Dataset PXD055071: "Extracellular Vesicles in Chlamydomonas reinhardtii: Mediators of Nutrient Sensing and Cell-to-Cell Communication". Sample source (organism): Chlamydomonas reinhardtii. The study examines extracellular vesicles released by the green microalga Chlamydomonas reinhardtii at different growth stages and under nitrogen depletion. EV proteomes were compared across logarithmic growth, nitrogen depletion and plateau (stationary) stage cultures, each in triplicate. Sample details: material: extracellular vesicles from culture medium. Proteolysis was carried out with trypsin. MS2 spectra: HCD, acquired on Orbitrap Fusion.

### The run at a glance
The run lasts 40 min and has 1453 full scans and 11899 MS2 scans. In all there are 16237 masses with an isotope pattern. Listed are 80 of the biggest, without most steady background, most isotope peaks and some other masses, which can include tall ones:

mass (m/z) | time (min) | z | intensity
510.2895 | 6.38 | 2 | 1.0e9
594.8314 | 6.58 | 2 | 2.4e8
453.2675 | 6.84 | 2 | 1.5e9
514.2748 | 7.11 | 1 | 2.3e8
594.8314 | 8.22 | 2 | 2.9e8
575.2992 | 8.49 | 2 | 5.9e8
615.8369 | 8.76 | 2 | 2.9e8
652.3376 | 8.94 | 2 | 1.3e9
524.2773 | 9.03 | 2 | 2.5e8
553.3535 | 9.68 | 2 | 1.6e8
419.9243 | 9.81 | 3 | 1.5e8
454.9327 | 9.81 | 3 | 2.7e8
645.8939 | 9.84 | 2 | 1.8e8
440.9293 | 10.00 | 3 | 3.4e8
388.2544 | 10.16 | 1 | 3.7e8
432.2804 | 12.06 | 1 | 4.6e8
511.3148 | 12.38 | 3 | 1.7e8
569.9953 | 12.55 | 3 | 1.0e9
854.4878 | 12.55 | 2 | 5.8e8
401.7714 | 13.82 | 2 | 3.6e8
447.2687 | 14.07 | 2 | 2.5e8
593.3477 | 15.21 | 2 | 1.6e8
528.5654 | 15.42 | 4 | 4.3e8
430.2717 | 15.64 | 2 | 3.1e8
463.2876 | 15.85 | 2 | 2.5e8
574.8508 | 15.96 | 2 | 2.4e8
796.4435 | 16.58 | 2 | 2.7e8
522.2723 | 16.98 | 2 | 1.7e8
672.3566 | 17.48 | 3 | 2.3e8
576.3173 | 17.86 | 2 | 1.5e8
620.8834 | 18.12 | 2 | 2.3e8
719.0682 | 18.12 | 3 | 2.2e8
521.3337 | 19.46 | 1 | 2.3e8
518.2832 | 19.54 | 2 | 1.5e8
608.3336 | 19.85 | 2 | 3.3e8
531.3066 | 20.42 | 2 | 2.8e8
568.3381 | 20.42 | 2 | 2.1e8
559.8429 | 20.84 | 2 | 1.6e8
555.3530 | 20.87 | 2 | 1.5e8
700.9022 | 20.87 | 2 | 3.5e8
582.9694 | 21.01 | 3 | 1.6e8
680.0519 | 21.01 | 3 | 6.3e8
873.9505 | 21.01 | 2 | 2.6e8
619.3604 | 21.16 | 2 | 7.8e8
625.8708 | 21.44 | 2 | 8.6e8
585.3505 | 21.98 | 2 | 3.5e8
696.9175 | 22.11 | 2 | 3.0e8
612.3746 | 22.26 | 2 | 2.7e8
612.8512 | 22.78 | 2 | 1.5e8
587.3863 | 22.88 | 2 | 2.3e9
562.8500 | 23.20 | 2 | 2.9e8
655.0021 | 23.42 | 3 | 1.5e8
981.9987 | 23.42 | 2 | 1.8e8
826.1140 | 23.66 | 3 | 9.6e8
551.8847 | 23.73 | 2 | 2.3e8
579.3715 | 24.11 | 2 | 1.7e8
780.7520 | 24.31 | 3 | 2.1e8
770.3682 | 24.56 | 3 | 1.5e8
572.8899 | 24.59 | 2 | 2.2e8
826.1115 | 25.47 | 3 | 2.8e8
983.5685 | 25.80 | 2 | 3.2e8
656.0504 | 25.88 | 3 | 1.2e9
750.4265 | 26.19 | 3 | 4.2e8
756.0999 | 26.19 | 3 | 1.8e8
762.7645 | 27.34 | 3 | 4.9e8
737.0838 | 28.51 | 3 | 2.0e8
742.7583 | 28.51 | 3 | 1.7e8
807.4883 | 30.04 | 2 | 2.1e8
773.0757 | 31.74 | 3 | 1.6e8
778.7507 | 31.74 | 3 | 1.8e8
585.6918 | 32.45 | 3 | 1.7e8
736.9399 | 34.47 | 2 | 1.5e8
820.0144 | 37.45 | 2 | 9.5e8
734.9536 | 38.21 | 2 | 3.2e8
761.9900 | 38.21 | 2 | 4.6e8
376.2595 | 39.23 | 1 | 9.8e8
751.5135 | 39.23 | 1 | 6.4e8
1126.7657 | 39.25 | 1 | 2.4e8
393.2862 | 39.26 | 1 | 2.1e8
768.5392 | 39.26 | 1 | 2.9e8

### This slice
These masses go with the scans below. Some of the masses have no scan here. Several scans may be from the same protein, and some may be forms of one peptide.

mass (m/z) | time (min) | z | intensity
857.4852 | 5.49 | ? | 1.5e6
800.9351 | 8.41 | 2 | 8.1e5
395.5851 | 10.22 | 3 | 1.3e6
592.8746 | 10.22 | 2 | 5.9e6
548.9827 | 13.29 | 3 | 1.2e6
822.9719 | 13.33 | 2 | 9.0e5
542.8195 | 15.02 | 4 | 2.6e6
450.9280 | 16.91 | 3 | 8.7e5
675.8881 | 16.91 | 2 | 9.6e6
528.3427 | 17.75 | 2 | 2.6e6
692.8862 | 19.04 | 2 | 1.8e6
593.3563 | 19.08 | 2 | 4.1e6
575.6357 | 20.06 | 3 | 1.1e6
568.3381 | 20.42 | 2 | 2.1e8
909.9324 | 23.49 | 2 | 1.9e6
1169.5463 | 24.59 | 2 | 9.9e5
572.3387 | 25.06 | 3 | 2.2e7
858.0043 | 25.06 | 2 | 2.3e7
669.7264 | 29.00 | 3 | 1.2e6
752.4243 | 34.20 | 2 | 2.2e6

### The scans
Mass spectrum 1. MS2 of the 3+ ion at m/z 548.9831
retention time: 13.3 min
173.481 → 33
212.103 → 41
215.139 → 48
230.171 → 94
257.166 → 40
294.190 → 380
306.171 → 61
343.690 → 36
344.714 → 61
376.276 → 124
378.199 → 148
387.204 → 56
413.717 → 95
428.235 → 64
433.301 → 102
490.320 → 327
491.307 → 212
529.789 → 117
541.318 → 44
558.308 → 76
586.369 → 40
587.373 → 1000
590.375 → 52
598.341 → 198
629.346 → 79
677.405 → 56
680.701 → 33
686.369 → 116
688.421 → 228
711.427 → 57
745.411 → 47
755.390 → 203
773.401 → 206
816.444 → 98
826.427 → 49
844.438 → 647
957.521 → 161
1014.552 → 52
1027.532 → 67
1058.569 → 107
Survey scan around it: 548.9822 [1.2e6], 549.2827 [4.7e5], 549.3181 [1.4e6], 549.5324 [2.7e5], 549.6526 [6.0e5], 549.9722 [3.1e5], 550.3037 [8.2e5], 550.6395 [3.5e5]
Ions assigned: 376.276 y1 +K[+229.1629], 433.301 y2 +G, 490.320 y3 +G, 587.373 y4 +P, 294.190 y4^2+, 688.421 y5 +T, 344.714 y5^2+, 558.308 b4, 629.346 b5 +A, 686.369 b6 +G, 773.401 b7 +S, 844.438 b8 +A, 957.521 b9 +I, 1058.569 b10 +T, 755.390 b7-H2O, 826.427 b8-H2O, 816.444 a8, 212.103 int(PGG), 215.139 int(IT), 230.171 intact tag
Possible peptides:
* [+229.1629]-SGPSAGSAITPGGK[+229.1629] (prob. 0.99)
From: MDR-like ABC transporter (CHLRE_17g725200v5, A0A2K3CQM8)

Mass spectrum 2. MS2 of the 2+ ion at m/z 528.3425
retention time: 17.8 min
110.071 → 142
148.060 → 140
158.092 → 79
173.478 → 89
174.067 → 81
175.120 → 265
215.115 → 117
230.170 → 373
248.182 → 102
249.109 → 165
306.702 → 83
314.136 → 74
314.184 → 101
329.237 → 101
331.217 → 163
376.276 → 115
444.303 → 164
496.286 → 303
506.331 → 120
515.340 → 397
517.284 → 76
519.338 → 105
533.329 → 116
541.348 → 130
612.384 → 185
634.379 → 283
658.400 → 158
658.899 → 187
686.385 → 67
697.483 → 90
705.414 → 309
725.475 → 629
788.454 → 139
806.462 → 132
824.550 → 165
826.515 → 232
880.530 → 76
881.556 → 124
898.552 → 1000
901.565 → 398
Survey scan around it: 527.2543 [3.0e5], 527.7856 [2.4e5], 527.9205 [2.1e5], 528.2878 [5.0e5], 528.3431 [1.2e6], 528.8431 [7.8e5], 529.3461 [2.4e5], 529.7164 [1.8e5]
Ions assigned: 175.120 y1 +R, 541.348 y5, 331.217 b1 +[+229.1629]-T, 444.303 b2 +I, 515.340 b3 +A, 612.384 b4 +P, 725.475 b5 +I, 824.550 b6 +V, 881.556 b7 +G, 158.092 y1-NH3, 215.115 y2-NH3, 314.184 y3-NH3, 697.483 a5, 519.338 p-H2O^2+, 230.170 intact tag
Possible peptides:
* [+229.1629]-TIAPIVGR (prob. 0.99)
From: Uncharacterized protein (CHLRE_03g197350v5, A0A2K3DYR4)

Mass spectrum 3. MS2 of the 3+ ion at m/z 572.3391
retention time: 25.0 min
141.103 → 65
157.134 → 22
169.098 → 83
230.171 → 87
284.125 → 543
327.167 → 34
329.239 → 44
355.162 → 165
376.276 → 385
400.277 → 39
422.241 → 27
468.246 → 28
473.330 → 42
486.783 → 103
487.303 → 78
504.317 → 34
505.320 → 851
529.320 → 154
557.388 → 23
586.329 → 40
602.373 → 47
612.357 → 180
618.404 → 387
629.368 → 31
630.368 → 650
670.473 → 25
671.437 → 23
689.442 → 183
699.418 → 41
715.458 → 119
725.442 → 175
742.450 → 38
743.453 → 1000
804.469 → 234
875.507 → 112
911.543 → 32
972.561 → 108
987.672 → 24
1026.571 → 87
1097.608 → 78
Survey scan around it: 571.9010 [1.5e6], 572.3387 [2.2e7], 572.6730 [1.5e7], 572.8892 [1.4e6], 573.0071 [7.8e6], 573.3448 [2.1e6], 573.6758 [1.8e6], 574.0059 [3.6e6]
Ions assigned: 376.276 y1 +K[+229.1629], 505.320 y2 +E, 618.404 y3 +L, 689.442 y4 +A, 804.469 y5 +D, 875.507 y6 +A, 972.561 y7 +P, 486.783 y7^2+, 329.239 b1 +[+229.1629]-V, 400.277 b2 +A, 529.320 b3 +E, 630.368 b4 +T, 743.453 b5 +L, 911.543 b7 +PA, 1026.571 b8 +D, 1097.608 b9 +A, 671.437 y4-H2O, 612.357 b4-H2O, 725.442 b5-H2O, 602.373 a4, 715.458 a5, 141.103 int(PA-CO), 169.098 int(PA), 284.125 int(PAD), 355.162 int(PADA), 468.246 int(PADAL), 230.171 intact tag
Possible peptides:
* [+229.1629]-VAETLPADALEK[+229.1629] (prob. 0.99)
From: NAD(P)H dehydrogenase (quinone) (CHLRE_10g456000v5, A8I0H0)

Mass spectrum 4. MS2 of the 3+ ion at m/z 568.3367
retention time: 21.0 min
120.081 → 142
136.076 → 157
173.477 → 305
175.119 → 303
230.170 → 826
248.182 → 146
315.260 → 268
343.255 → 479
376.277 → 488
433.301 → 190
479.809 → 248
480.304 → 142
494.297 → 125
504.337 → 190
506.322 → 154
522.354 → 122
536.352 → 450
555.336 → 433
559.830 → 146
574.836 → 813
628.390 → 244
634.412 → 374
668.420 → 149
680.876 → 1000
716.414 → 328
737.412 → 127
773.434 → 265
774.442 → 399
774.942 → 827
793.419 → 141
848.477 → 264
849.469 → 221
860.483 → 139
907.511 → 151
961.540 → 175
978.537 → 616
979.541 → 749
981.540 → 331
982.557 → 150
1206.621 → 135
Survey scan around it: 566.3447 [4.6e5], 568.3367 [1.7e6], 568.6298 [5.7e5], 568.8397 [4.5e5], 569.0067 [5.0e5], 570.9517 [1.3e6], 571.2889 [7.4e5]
Ions assigned: 376.277 y1 +K[+229.1629], 716.414 y4 +PQD, 574.836 y7^2+ +IYR, 680.876 y9^2+ +PD, 343.255 b1 +[+229.1629]-I, 555.336 b3 +PD, 668.420 b4 +I, 494.297 b6^2+ +YR, 315.260 a1, 136.076 imm Y, 230.170 intact tag
Possible peptides:
* [+229.1629]-IPDIYRPQDK[+229.1629] (prob. 0.75)
From: C-type lectin domain-containing protein (CHLRE_10g451600v5, A0A2K3DB77), if the peptide is right

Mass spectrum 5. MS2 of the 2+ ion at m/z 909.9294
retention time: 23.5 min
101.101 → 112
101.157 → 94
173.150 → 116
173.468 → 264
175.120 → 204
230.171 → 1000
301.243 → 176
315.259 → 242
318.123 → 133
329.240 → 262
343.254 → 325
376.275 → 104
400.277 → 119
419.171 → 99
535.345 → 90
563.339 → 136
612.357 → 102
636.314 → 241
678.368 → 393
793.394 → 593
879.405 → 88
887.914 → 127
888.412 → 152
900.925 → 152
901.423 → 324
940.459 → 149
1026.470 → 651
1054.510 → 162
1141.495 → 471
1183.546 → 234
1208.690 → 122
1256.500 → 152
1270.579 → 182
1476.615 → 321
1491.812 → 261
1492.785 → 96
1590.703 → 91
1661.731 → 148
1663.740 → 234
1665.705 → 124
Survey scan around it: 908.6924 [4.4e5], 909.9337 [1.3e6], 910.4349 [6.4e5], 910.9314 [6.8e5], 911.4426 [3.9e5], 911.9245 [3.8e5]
Ions assigned: 175.120 y1 +R, 636.314 y5, 879.405 y7 +NE, 1026.470 y8 +F, 1141.495 y9 +D, 1476.615 y12 +GYD, 343.254 b1 +[+229.1629]-L, 400.277 b2 +G, 563.339 b3 +Y, 678.368 b4 +D, 793.394 b5 +D, 940.459 b6 +F, 1054.510 b7 +N, 1183.546 b8 +E, 1270.579 b9 +S, 318.123 y2-NH3, 419.171 y3-NH3, 315.259 a1, 535.345 a3, 900.925 p-H2O^2+, 901.423 p-NH3^2+, 230.171 intact tag
Possible peptides:
* [+229.1629]-LGYDDFNESLTC[+57.0215]R (prob. 0.99)
From: 1,3-beta-glucan synthase (CHLRE_03g198200v5, A0A2K3DYT3)

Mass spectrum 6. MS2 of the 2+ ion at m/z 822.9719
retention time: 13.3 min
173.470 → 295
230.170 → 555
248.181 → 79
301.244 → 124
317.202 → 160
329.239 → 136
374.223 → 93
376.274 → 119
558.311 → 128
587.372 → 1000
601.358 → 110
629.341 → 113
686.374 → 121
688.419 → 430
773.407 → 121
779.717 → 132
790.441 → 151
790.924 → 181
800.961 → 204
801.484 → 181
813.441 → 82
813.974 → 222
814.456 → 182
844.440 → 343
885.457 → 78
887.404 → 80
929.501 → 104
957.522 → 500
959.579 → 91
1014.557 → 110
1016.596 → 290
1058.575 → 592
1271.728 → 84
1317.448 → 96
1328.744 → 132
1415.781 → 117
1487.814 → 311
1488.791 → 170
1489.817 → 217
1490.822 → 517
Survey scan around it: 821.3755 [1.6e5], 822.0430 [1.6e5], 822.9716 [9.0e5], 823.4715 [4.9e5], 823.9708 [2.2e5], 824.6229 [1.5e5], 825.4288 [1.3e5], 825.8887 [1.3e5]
Same neutral mass as scan 1, in a different charge state and at about the same time. Recurring here: that scan's b6, b7, b8, b9, b10, y1, y4 and y5.
Ions assigned: 376.274 y1 +K[+229.1629], 587.372 y4 +PGG, 688.419 y5 +T, 959.579 y8 +SAI, 1016.596 y9 +G, 1271.728 y12 +PSA, 1328.744 y13 +G, 317.202 b1 +[+229.1629]-S, 374.223 b2 +G, 558.311 b4 +PS, 629.341 b5 +A, 686.374 b6 +G, 773.407 b7 +S, 844.440 b8 +A, 957.522 b9 +I, 1058.575 b10 +T, 813.974 p-H2O^2+, 814.456 p-NH3^2+, 230.170 intact tag
Possible peptides:
* [+229.1629]-SGPSAGSAITPGGK[+229.1629] (prob. 0.99)
From: MDR-like ABC transporter (CHLRE_17g725200v5, A0A2K3CQM8)

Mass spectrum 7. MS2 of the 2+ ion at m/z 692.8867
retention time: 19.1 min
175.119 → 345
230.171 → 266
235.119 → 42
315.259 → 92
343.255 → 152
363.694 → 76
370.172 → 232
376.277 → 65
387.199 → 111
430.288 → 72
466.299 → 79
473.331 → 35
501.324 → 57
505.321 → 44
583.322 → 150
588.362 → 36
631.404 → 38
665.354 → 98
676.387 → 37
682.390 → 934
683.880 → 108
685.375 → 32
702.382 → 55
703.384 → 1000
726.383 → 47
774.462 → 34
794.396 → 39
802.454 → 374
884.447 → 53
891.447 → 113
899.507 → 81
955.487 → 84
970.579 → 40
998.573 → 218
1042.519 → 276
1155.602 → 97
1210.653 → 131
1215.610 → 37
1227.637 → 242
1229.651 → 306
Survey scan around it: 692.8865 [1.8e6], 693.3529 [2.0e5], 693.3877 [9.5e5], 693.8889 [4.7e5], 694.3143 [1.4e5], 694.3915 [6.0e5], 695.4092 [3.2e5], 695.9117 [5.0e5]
Ions assigned: 175.119 y1 +R, 387.199 y3 +PD, 583.322 y5 +PV, 682.390 y6 +V, 884.447 y8 +SD, 955.487 y9 +A, 1042.519 y10 +S, 343.255 b1 +[+229.1629]-L, 430.288 b2 +S, 501.324 b3 +A, 588.362 b4 +S, 703.384 b5 +D, 802.454 b6 +V, 899.507 b7 +P, 998.573 b8 +V, 1210.653 b10 +PD, 370.172 y3-NH3, 685.375 b5-H2O, 315.259 a1, 473.331 a3, 774.462 a6, 970.579 a8, 683.880 p-H2O^2+, 230.171 intact tag
Possible peptides:
* [+229.1629]-LSASDVPVPDR (prob. 0.99)
From: 1,3-beta-glucan synthase (CHLRE_03g198200v5, A0A2K3DYT3)

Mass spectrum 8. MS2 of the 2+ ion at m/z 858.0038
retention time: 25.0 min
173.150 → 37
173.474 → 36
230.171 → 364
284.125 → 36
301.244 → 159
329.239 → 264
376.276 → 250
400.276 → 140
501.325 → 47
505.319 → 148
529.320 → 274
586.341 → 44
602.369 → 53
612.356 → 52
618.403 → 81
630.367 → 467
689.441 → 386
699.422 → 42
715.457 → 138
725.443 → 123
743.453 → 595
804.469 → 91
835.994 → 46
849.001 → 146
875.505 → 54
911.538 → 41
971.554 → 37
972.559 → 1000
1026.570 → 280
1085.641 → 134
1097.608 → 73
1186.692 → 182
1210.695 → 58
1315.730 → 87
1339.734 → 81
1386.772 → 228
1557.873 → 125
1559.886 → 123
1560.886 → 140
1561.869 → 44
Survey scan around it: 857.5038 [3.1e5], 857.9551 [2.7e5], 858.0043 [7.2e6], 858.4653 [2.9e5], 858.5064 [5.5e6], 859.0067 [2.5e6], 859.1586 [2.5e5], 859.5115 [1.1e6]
The same neutral mass as scan 3, in a different charge state and at about the same time. Shared peaks include scan 3's b9, y1, y2, y3, y4, y5, y6 and y7.
Ions assigned: 376.276 y1 +K[+229.1629], 505.319 y2 +E, 618.403 y3 +L, 689.441 y4 +A, 804.469 y5 +D, 875.505 y6 +A, 972.559 y7 +P, 1085.641 y8 +L, 1186.692 y9 +T, 1315.730 y10 +E, 1386.772 y11 +A, 329.239 b1 +[+229.1629]-V, 400.276 b2 +A, 529.320 b3 +E, 630.367 b4 +T, 743.453 b5 +L, 911.538 b7 +PA, 1026.570 b8 +D, 1097.608 b9 +A, 1210.695 b10 +L, 1339.734 b11 +E, 612.356 b4-H2O, 725.443 b5-H2O, 301.244 a1, 501.325 a3, 602.369 a4, 715.457 a5, 849.001 p-H2O^2+, 284.125 int(PAD), 230.171 intact tag
Possible peptides:
* [+229.1629]-VAETLPADALEK[+229.1629] (prob. 0.99)
From: NAD(P)H dehydrogenase (quinone) (CHLRE_10g456000v5, A8I0H0)

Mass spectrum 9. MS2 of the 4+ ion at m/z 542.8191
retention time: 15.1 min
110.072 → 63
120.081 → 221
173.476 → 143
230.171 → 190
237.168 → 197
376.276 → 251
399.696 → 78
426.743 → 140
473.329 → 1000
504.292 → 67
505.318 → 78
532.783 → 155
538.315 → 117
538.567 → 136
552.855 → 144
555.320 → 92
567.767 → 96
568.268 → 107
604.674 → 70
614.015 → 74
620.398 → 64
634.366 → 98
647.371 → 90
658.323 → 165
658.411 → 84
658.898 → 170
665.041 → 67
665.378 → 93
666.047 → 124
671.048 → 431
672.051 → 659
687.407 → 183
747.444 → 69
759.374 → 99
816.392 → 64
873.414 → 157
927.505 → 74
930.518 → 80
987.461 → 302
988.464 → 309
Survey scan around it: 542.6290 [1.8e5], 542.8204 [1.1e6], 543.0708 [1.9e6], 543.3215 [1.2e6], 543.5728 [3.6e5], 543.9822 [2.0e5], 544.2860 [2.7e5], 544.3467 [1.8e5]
Ions assigned: 376.276 y1 +K[+229.1629], 505.318 y2 +E, 634.366 y3 +E, 747.444 y4 +L, 552.855 y5^2+ +K[+229.1629], 658.898 y7^2+ +PD, 504.292 y8^3+ +H[+57.0215], 614.015 y11^3+ +TVE, 426.743 b5^2+, 532.783 b7^2+ +PD, 555.320 b10^3+ +K[+229.1629]LE, 538.315 p-H2O^4+, 538.567 p-NH3^4+, 110.072 imm H, 230.171 intact tag
Possible peptides:
* [+229.1629]-VTVEH[+57.0215]PDK[+229.1629]LEEK[+229.1629] (prob. 0.60)
* [+229.1629]-VTVE[+57.0215]HPDK[+229.1629]LEEK[+229.1629] (prob. 0.10)
From: Maltose/maltodextrin-binding periplasmic protein (malE, P0AEX9, Escherichia coli), if the peptide is right

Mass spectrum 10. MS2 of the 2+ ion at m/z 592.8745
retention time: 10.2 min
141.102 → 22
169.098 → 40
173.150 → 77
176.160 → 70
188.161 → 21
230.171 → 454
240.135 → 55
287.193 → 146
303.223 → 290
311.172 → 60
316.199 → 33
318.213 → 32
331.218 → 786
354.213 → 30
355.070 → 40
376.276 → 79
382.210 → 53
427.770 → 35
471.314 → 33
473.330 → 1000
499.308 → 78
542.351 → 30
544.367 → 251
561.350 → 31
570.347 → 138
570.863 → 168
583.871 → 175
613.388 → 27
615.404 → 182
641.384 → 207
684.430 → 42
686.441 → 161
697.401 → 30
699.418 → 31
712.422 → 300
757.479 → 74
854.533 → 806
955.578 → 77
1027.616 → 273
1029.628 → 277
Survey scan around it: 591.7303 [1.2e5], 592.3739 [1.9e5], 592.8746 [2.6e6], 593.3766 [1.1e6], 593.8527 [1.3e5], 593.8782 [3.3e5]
Ions assigned: 376.276 y1 +K[+229.1629], 473.330 y2 +P, 544.367 y3 +A, 615.404 y4 +A, 686.441 y5 +A, 757.479 y6 +A, 854.533 y7 +P, 427.770 y7^2+, 331.218 b1 +[+229.1629]-T, 499.308 b3 +PA, 570.347 b4 +A, 641.384 b5 +A, 712.422 b6 +A, 303.223 a1, 471.314 a3, 542.351 a4, 613.388 a5, 684.430 a6, 583.871 p-H2O^2+, 141.102 int(PA-CO), 169.098 int(PA), 240.135 int(PAA), 311.172 int(PAAA), 382.210 int(PAAAA), 230.171 intact tag
Possible peptides:
* [+229.1629]-TPAAAAPK[+229.1629] (prob. 0.99)
From: NAD(P)H dehydrogenase (quinone) (CHLRE_10g456000v5, A8I0H0)

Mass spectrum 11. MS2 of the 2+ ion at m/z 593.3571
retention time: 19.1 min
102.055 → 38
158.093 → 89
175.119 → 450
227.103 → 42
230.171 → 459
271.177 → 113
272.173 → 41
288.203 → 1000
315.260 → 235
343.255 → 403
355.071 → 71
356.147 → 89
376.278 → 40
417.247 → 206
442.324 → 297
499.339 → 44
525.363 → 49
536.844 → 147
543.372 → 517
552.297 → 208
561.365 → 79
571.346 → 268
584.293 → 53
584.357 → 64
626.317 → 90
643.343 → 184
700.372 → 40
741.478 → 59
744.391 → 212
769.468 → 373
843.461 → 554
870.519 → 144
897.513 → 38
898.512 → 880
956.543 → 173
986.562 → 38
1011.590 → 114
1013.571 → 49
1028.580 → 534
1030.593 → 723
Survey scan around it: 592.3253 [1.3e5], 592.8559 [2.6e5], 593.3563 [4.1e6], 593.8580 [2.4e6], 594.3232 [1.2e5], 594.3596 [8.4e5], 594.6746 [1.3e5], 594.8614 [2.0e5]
Ions assigned: 175.119 y1 +R, 288.203 y2 +I, 417.247 y3 +E, 643.343 y5 +PE, 744.391 y6 +T, 843.461 y7 +V, 343.255 b1 +[+229.1629]-I, 442.324 b2 +V, 543.372 b3 +T, 769.468 b5 +PE, 898.512 b6 +E, 1011.590 b7 +I, 158.093 y1-NH3, 271.177 y2-NH3, 626.317 y5-NH3, 525.363 b3-H2O, 315.260 a1, 741.478 a5, 870.519 a6, 584.357 p-H2O^2+, 227.103 int(PE), 356.147 int(PEE), 102.055 imm E, 230.171 intact tag
Possible peptides:
* [+229.1629]-IVTPEEIR (prob. 0.99)
From: 1,3-beta-glucan synthase (CHLRE_03g198200v5, A0A2K3DYT3)

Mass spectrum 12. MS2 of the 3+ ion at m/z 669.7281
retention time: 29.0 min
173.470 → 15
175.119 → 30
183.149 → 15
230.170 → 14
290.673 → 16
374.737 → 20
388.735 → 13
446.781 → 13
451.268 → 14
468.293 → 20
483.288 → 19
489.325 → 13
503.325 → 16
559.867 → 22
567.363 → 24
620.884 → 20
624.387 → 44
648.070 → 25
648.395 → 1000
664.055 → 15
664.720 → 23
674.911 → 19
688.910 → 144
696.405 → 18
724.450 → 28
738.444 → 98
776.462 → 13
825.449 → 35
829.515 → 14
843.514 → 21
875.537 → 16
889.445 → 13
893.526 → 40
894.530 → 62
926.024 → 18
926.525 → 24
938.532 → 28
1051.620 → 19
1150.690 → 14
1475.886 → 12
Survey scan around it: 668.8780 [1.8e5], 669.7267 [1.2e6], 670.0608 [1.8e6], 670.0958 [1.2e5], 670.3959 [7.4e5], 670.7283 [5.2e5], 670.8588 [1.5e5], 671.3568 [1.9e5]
Ions assigned: 175.119 y1 +R, 889.445 y7, 446.781 b7^2+, 503.325 b8^2+ +L, 559.867 b9^2+ +L, 624.387 b10^2+ +E, 688.910 b11^2+ +E, 1475.886 b12 +V, 738.444 b12^2+, 843.514 b14^2+ +PI, 468.293 y4-CH4SO, 567.363 y5-CH4SO, 696.405 y6-CH4SO, 825.449 y7-CH4SO, 938.532 y8-CH4SO, 1051.620 y9-CH4SO, 1150.690 y10-CH4SO, 483.288 b3-NH3, 290.673 b4-NH3^2+, 776.462 b6-NH3, 388.735 b6-NH3^2+, 875.537 b7-NH3, 648.395 p-CH4SO^3+, 664.055 p-NH3^3+, 230.170 intact tag
Possible peptides:
* [+229.1629]-GGRPPVVLLEEVPIM[+15.9949]R (prob. 0.99)
From: 1,3-beta-glucan synthase (CHLRE_03g198200v5, A0A2K3DYT3)

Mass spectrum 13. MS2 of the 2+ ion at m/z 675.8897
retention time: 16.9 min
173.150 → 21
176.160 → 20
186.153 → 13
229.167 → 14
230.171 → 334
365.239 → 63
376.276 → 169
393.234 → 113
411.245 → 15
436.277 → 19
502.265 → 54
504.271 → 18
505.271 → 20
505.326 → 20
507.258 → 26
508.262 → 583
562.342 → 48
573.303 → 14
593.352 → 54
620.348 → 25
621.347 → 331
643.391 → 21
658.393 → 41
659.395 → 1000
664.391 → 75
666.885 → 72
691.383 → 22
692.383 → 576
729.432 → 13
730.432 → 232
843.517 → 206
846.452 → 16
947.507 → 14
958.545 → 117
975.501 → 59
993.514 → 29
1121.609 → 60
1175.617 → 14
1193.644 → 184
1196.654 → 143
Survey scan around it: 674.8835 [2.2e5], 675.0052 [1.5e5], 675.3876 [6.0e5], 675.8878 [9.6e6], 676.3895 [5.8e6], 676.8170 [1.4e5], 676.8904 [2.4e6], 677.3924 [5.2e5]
Ions assigned: 376.276 y1 +K[+229.1629], 562.342 y3 +GE, 659.395 y4 +P, 730.432 y5 +A, 843.517 y6 +L, 958.545 y7 +D, 393.234 b1 +[+229.1629]-Y, 508.262 b2 +D, 621.347 b3 +L, 692.383 b4 +A, 846.452 b6 +PG, 975.501 b7 +E, 365.239 a1, 593.352 a3, 664.391 a4, 947.507 a7, 666.885 p-H2O^2+, 230.171 intact tag
Possible peptides:
* [+229.1629]-YDLAPGEK[+229.1629] (prob. 0.99)
From: Uncharacterized protein (CHLRE_02g115800v5, A0A2K3E3B1)

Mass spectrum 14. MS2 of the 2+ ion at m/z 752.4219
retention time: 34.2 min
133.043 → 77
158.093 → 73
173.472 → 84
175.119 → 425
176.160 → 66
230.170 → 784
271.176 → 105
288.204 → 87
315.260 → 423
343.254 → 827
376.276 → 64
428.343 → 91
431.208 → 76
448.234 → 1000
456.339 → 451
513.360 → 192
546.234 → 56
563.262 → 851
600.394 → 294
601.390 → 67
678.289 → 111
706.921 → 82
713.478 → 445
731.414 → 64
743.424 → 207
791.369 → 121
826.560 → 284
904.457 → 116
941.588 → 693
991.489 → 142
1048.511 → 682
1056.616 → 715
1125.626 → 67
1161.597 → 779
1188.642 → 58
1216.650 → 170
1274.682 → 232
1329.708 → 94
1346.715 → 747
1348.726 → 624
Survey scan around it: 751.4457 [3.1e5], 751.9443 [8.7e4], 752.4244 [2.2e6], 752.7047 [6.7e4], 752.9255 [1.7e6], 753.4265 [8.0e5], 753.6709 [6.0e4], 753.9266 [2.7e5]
Ions assigned: 175.119 y1 +R, 288.204 y2 +L, 448.234 y3 +C[+57.0215], 563.262 y4 +D, 678.289 y5 +D, 791.369 y6 +L, 904.457 y7 +L, 991.489 y8 +S, 1048.511 y9 +G, 1161.597 y10 +L, 343.254 b1 +[+229.1629]-L, 456.339 b2 +L, 513.360 b3 +G, 600.394 b4 +S, 713.478 b5 +L, 826.560 b6 +L, 941.588 b7 +D, 1056.616 b8 +D, 1216.650 b9 +C[+57.0215], 158.093 y1-NH3, 271.176 y2-NH3, 431.208 y3-NH3, 546.234 y4-NH3, 315.260 a1, 428.343 a2, 743.424 p-H2O^2+, 133.043 imm C(cam), 230.170 intact tag
Possible peptides:
* [+229.1629]-LLGSLLDDC[+57.0215]LR (prob. 0.99)
From: Phosphoenolpyruvate carboxylase 2 (Ppc2, Q6R2V6)

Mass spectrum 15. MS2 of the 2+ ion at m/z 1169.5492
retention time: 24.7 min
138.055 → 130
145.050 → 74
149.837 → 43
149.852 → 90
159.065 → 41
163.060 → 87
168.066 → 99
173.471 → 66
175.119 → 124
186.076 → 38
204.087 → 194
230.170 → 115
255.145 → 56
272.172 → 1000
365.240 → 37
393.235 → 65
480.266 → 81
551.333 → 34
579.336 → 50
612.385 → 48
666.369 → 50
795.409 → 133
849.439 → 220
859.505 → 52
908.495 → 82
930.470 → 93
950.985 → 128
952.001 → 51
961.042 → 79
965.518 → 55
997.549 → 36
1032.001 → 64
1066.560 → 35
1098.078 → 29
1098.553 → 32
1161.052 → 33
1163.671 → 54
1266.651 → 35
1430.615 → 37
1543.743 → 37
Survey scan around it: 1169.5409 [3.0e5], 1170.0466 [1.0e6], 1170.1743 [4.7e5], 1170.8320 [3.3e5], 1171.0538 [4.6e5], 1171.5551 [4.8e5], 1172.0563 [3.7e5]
Ions assigned: none
Possible peptides: no confident match

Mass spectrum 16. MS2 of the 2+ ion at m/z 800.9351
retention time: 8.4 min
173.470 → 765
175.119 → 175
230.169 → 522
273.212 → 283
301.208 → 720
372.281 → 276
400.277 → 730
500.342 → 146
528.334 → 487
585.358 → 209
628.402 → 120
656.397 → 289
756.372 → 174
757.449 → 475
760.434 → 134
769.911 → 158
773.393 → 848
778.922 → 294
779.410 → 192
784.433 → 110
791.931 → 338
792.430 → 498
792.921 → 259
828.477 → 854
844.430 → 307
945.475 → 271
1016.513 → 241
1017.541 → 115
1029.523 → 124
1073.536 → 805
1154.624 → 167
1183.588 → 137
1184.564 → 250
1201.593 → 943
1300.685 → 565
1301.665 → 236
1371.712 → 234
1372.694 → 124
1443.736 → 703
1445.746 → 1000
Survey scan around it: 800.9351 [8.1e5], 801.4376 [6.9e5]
Ions assigned: 175.119 y1 +R, 773.393 y8, 844.430 y9 +A, 945.475 y10 +T, 1016.513 y11 +A, 1073.536 y12 +G, 1201.593 y13 +Q, 301.208 b1 +[+229.1629]-A, 400.277 b2 +V, 528.334 b3 +Q, 585.358 b4 +G, 656.397 b5 +A, 757.449 b6 +T, 828.477 b7 +A, 1154.624 b11, 756.372 y8-NH3, 1183.588 y13-H2O, 1184.564 y13-NH3, 273.212 a1, 372.281 a2, 500.342 a3, 628.402 a5, 791.931 p-H2O^2+, 792.430 p-NH3^2+, 230.169 intact tag
Possible peptides:
* [+229.1629]-AVQGATAPGTAANSR (prob. 0.99)
From: 1,3-beta-glucan synthase (CHLRE_03g198200v5, A0A2K3DYT3)

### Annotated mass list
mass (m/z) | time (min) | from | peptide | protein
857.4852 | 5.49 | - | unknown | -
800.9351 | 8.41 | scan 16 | [+229.1629]-AVQGATAPGTAANSR | 1,3-beta-glucan synthase (A0A2K3DYT3)
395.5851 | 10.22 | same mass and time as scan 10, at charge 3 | [+229.1629]-TPAAAAPK[+229.1629] | NAD(P)H dehydrogenase (quinone) (A8I0H0)
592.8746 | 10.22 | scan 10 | [+229.1629]-TPAAAAPK[+229.1629] | NAD(P)H dehydrogenase (quinone) (A8I0H0)
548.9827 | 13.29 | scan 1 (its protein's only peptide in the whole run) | [+229.1629]-SGPSAGSAITPGGK[+229.1629] | MDR-like ABC transporter (A0A2K3CQM8) (rests on one peptide)
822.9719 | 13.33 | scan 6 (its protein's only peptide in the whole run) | [+229.1629]-SGPSAGSAITPGGK[+229.1629] | MDR-like ABC transporter (A0A2K3CQM8) (rests on one peptide)
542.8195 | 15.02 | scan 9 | [+229.1629]-VTVEH[+57.0215]PDK[+229.1629]LEEK[+229.1629] (uncertain) | malE, if the peptide is right
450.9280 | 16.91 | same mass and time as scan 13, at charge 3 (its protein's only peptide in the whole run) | [+229.1629]-YDLAPGEK[+229.1629] | Uncharacterized protein (A0A2K3E3B1) (rests on one peptide)
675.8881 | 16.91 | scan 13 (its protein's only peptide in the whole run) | [+229.1629]-YDLAPGEK[+229.1629] | Uncharacterized protein (A0A2K3E3B1) (rests on one peptide)
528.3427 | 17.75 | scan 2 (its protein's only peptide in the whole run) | [+229.1629]-TIAPIVGR | Uncharacterized protein (A0A2K3DYR4) (rests on one peptide)
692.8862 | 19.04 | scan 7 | [+229.1629]-LSASDVPVPDR | 1,3-beta-glucan synthase (A0A2K3DYT3)
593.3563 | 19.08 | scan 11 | [+229.1629]-IVTPEEIR | 1,3-beta-glucan synthase (A0A2K3DYT3)
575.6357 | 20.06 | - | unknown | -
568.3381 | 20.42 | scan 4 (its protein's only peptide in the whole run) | [+229.1629]-IPDIYRPQDK[+229.1629] (uncertain) | C-type lectin domain-containing protein (A0A2K3DB77), if the peptide is right (rests on one peptide)
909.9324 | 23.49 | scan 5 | [+229.1629]-LGYDDFNESLTC[+57.0215]R | 1,3-beta-glucan synthase (A0A2K3DYT3)
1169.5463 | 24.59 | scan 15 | unknown | -
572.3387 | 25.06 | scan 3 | [+229.1629]-VAETLPADALEK[+229.1629] | NAD(P)H dehydrogenase (quinone) (A8I0H0)
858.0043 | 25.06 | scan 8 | [+229.1629]-VAETLPADALEK[+229.1629] | NAD(P)H dehydrogenase (quinone) (A8I0H0)
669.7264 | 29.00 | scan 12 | [+229.1629]-GGRPPVVLLEEVPIM[+15.9949]R | 1,3-beta-glucan synthase (A0A2K3DYT3)
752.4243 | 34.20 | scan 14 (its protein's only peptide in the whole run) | [+229.1629]-LLGSLLDDC[+57.0215]LR | Ppc2 (rests on one peptide)

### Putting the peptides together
- Scans 3, 8 and 10: 2 peptides of NAD(P)H dehydrogenase (quinone) (CHLRE_10g456000v5, A8I0H0). These scans cover residues 23-30 and 116-127 of its 279 residues.
- Scans 5, 7, 11, 12 and 16: 5 peptides of 1,3-beta-glucan synthase (CHLRE_03g198200v5, A0A2K3DYT3). These scans cover residues 817-827, 872-884, 1369-1376, 1409-1423 and 1811-1826 of its 3455 residues.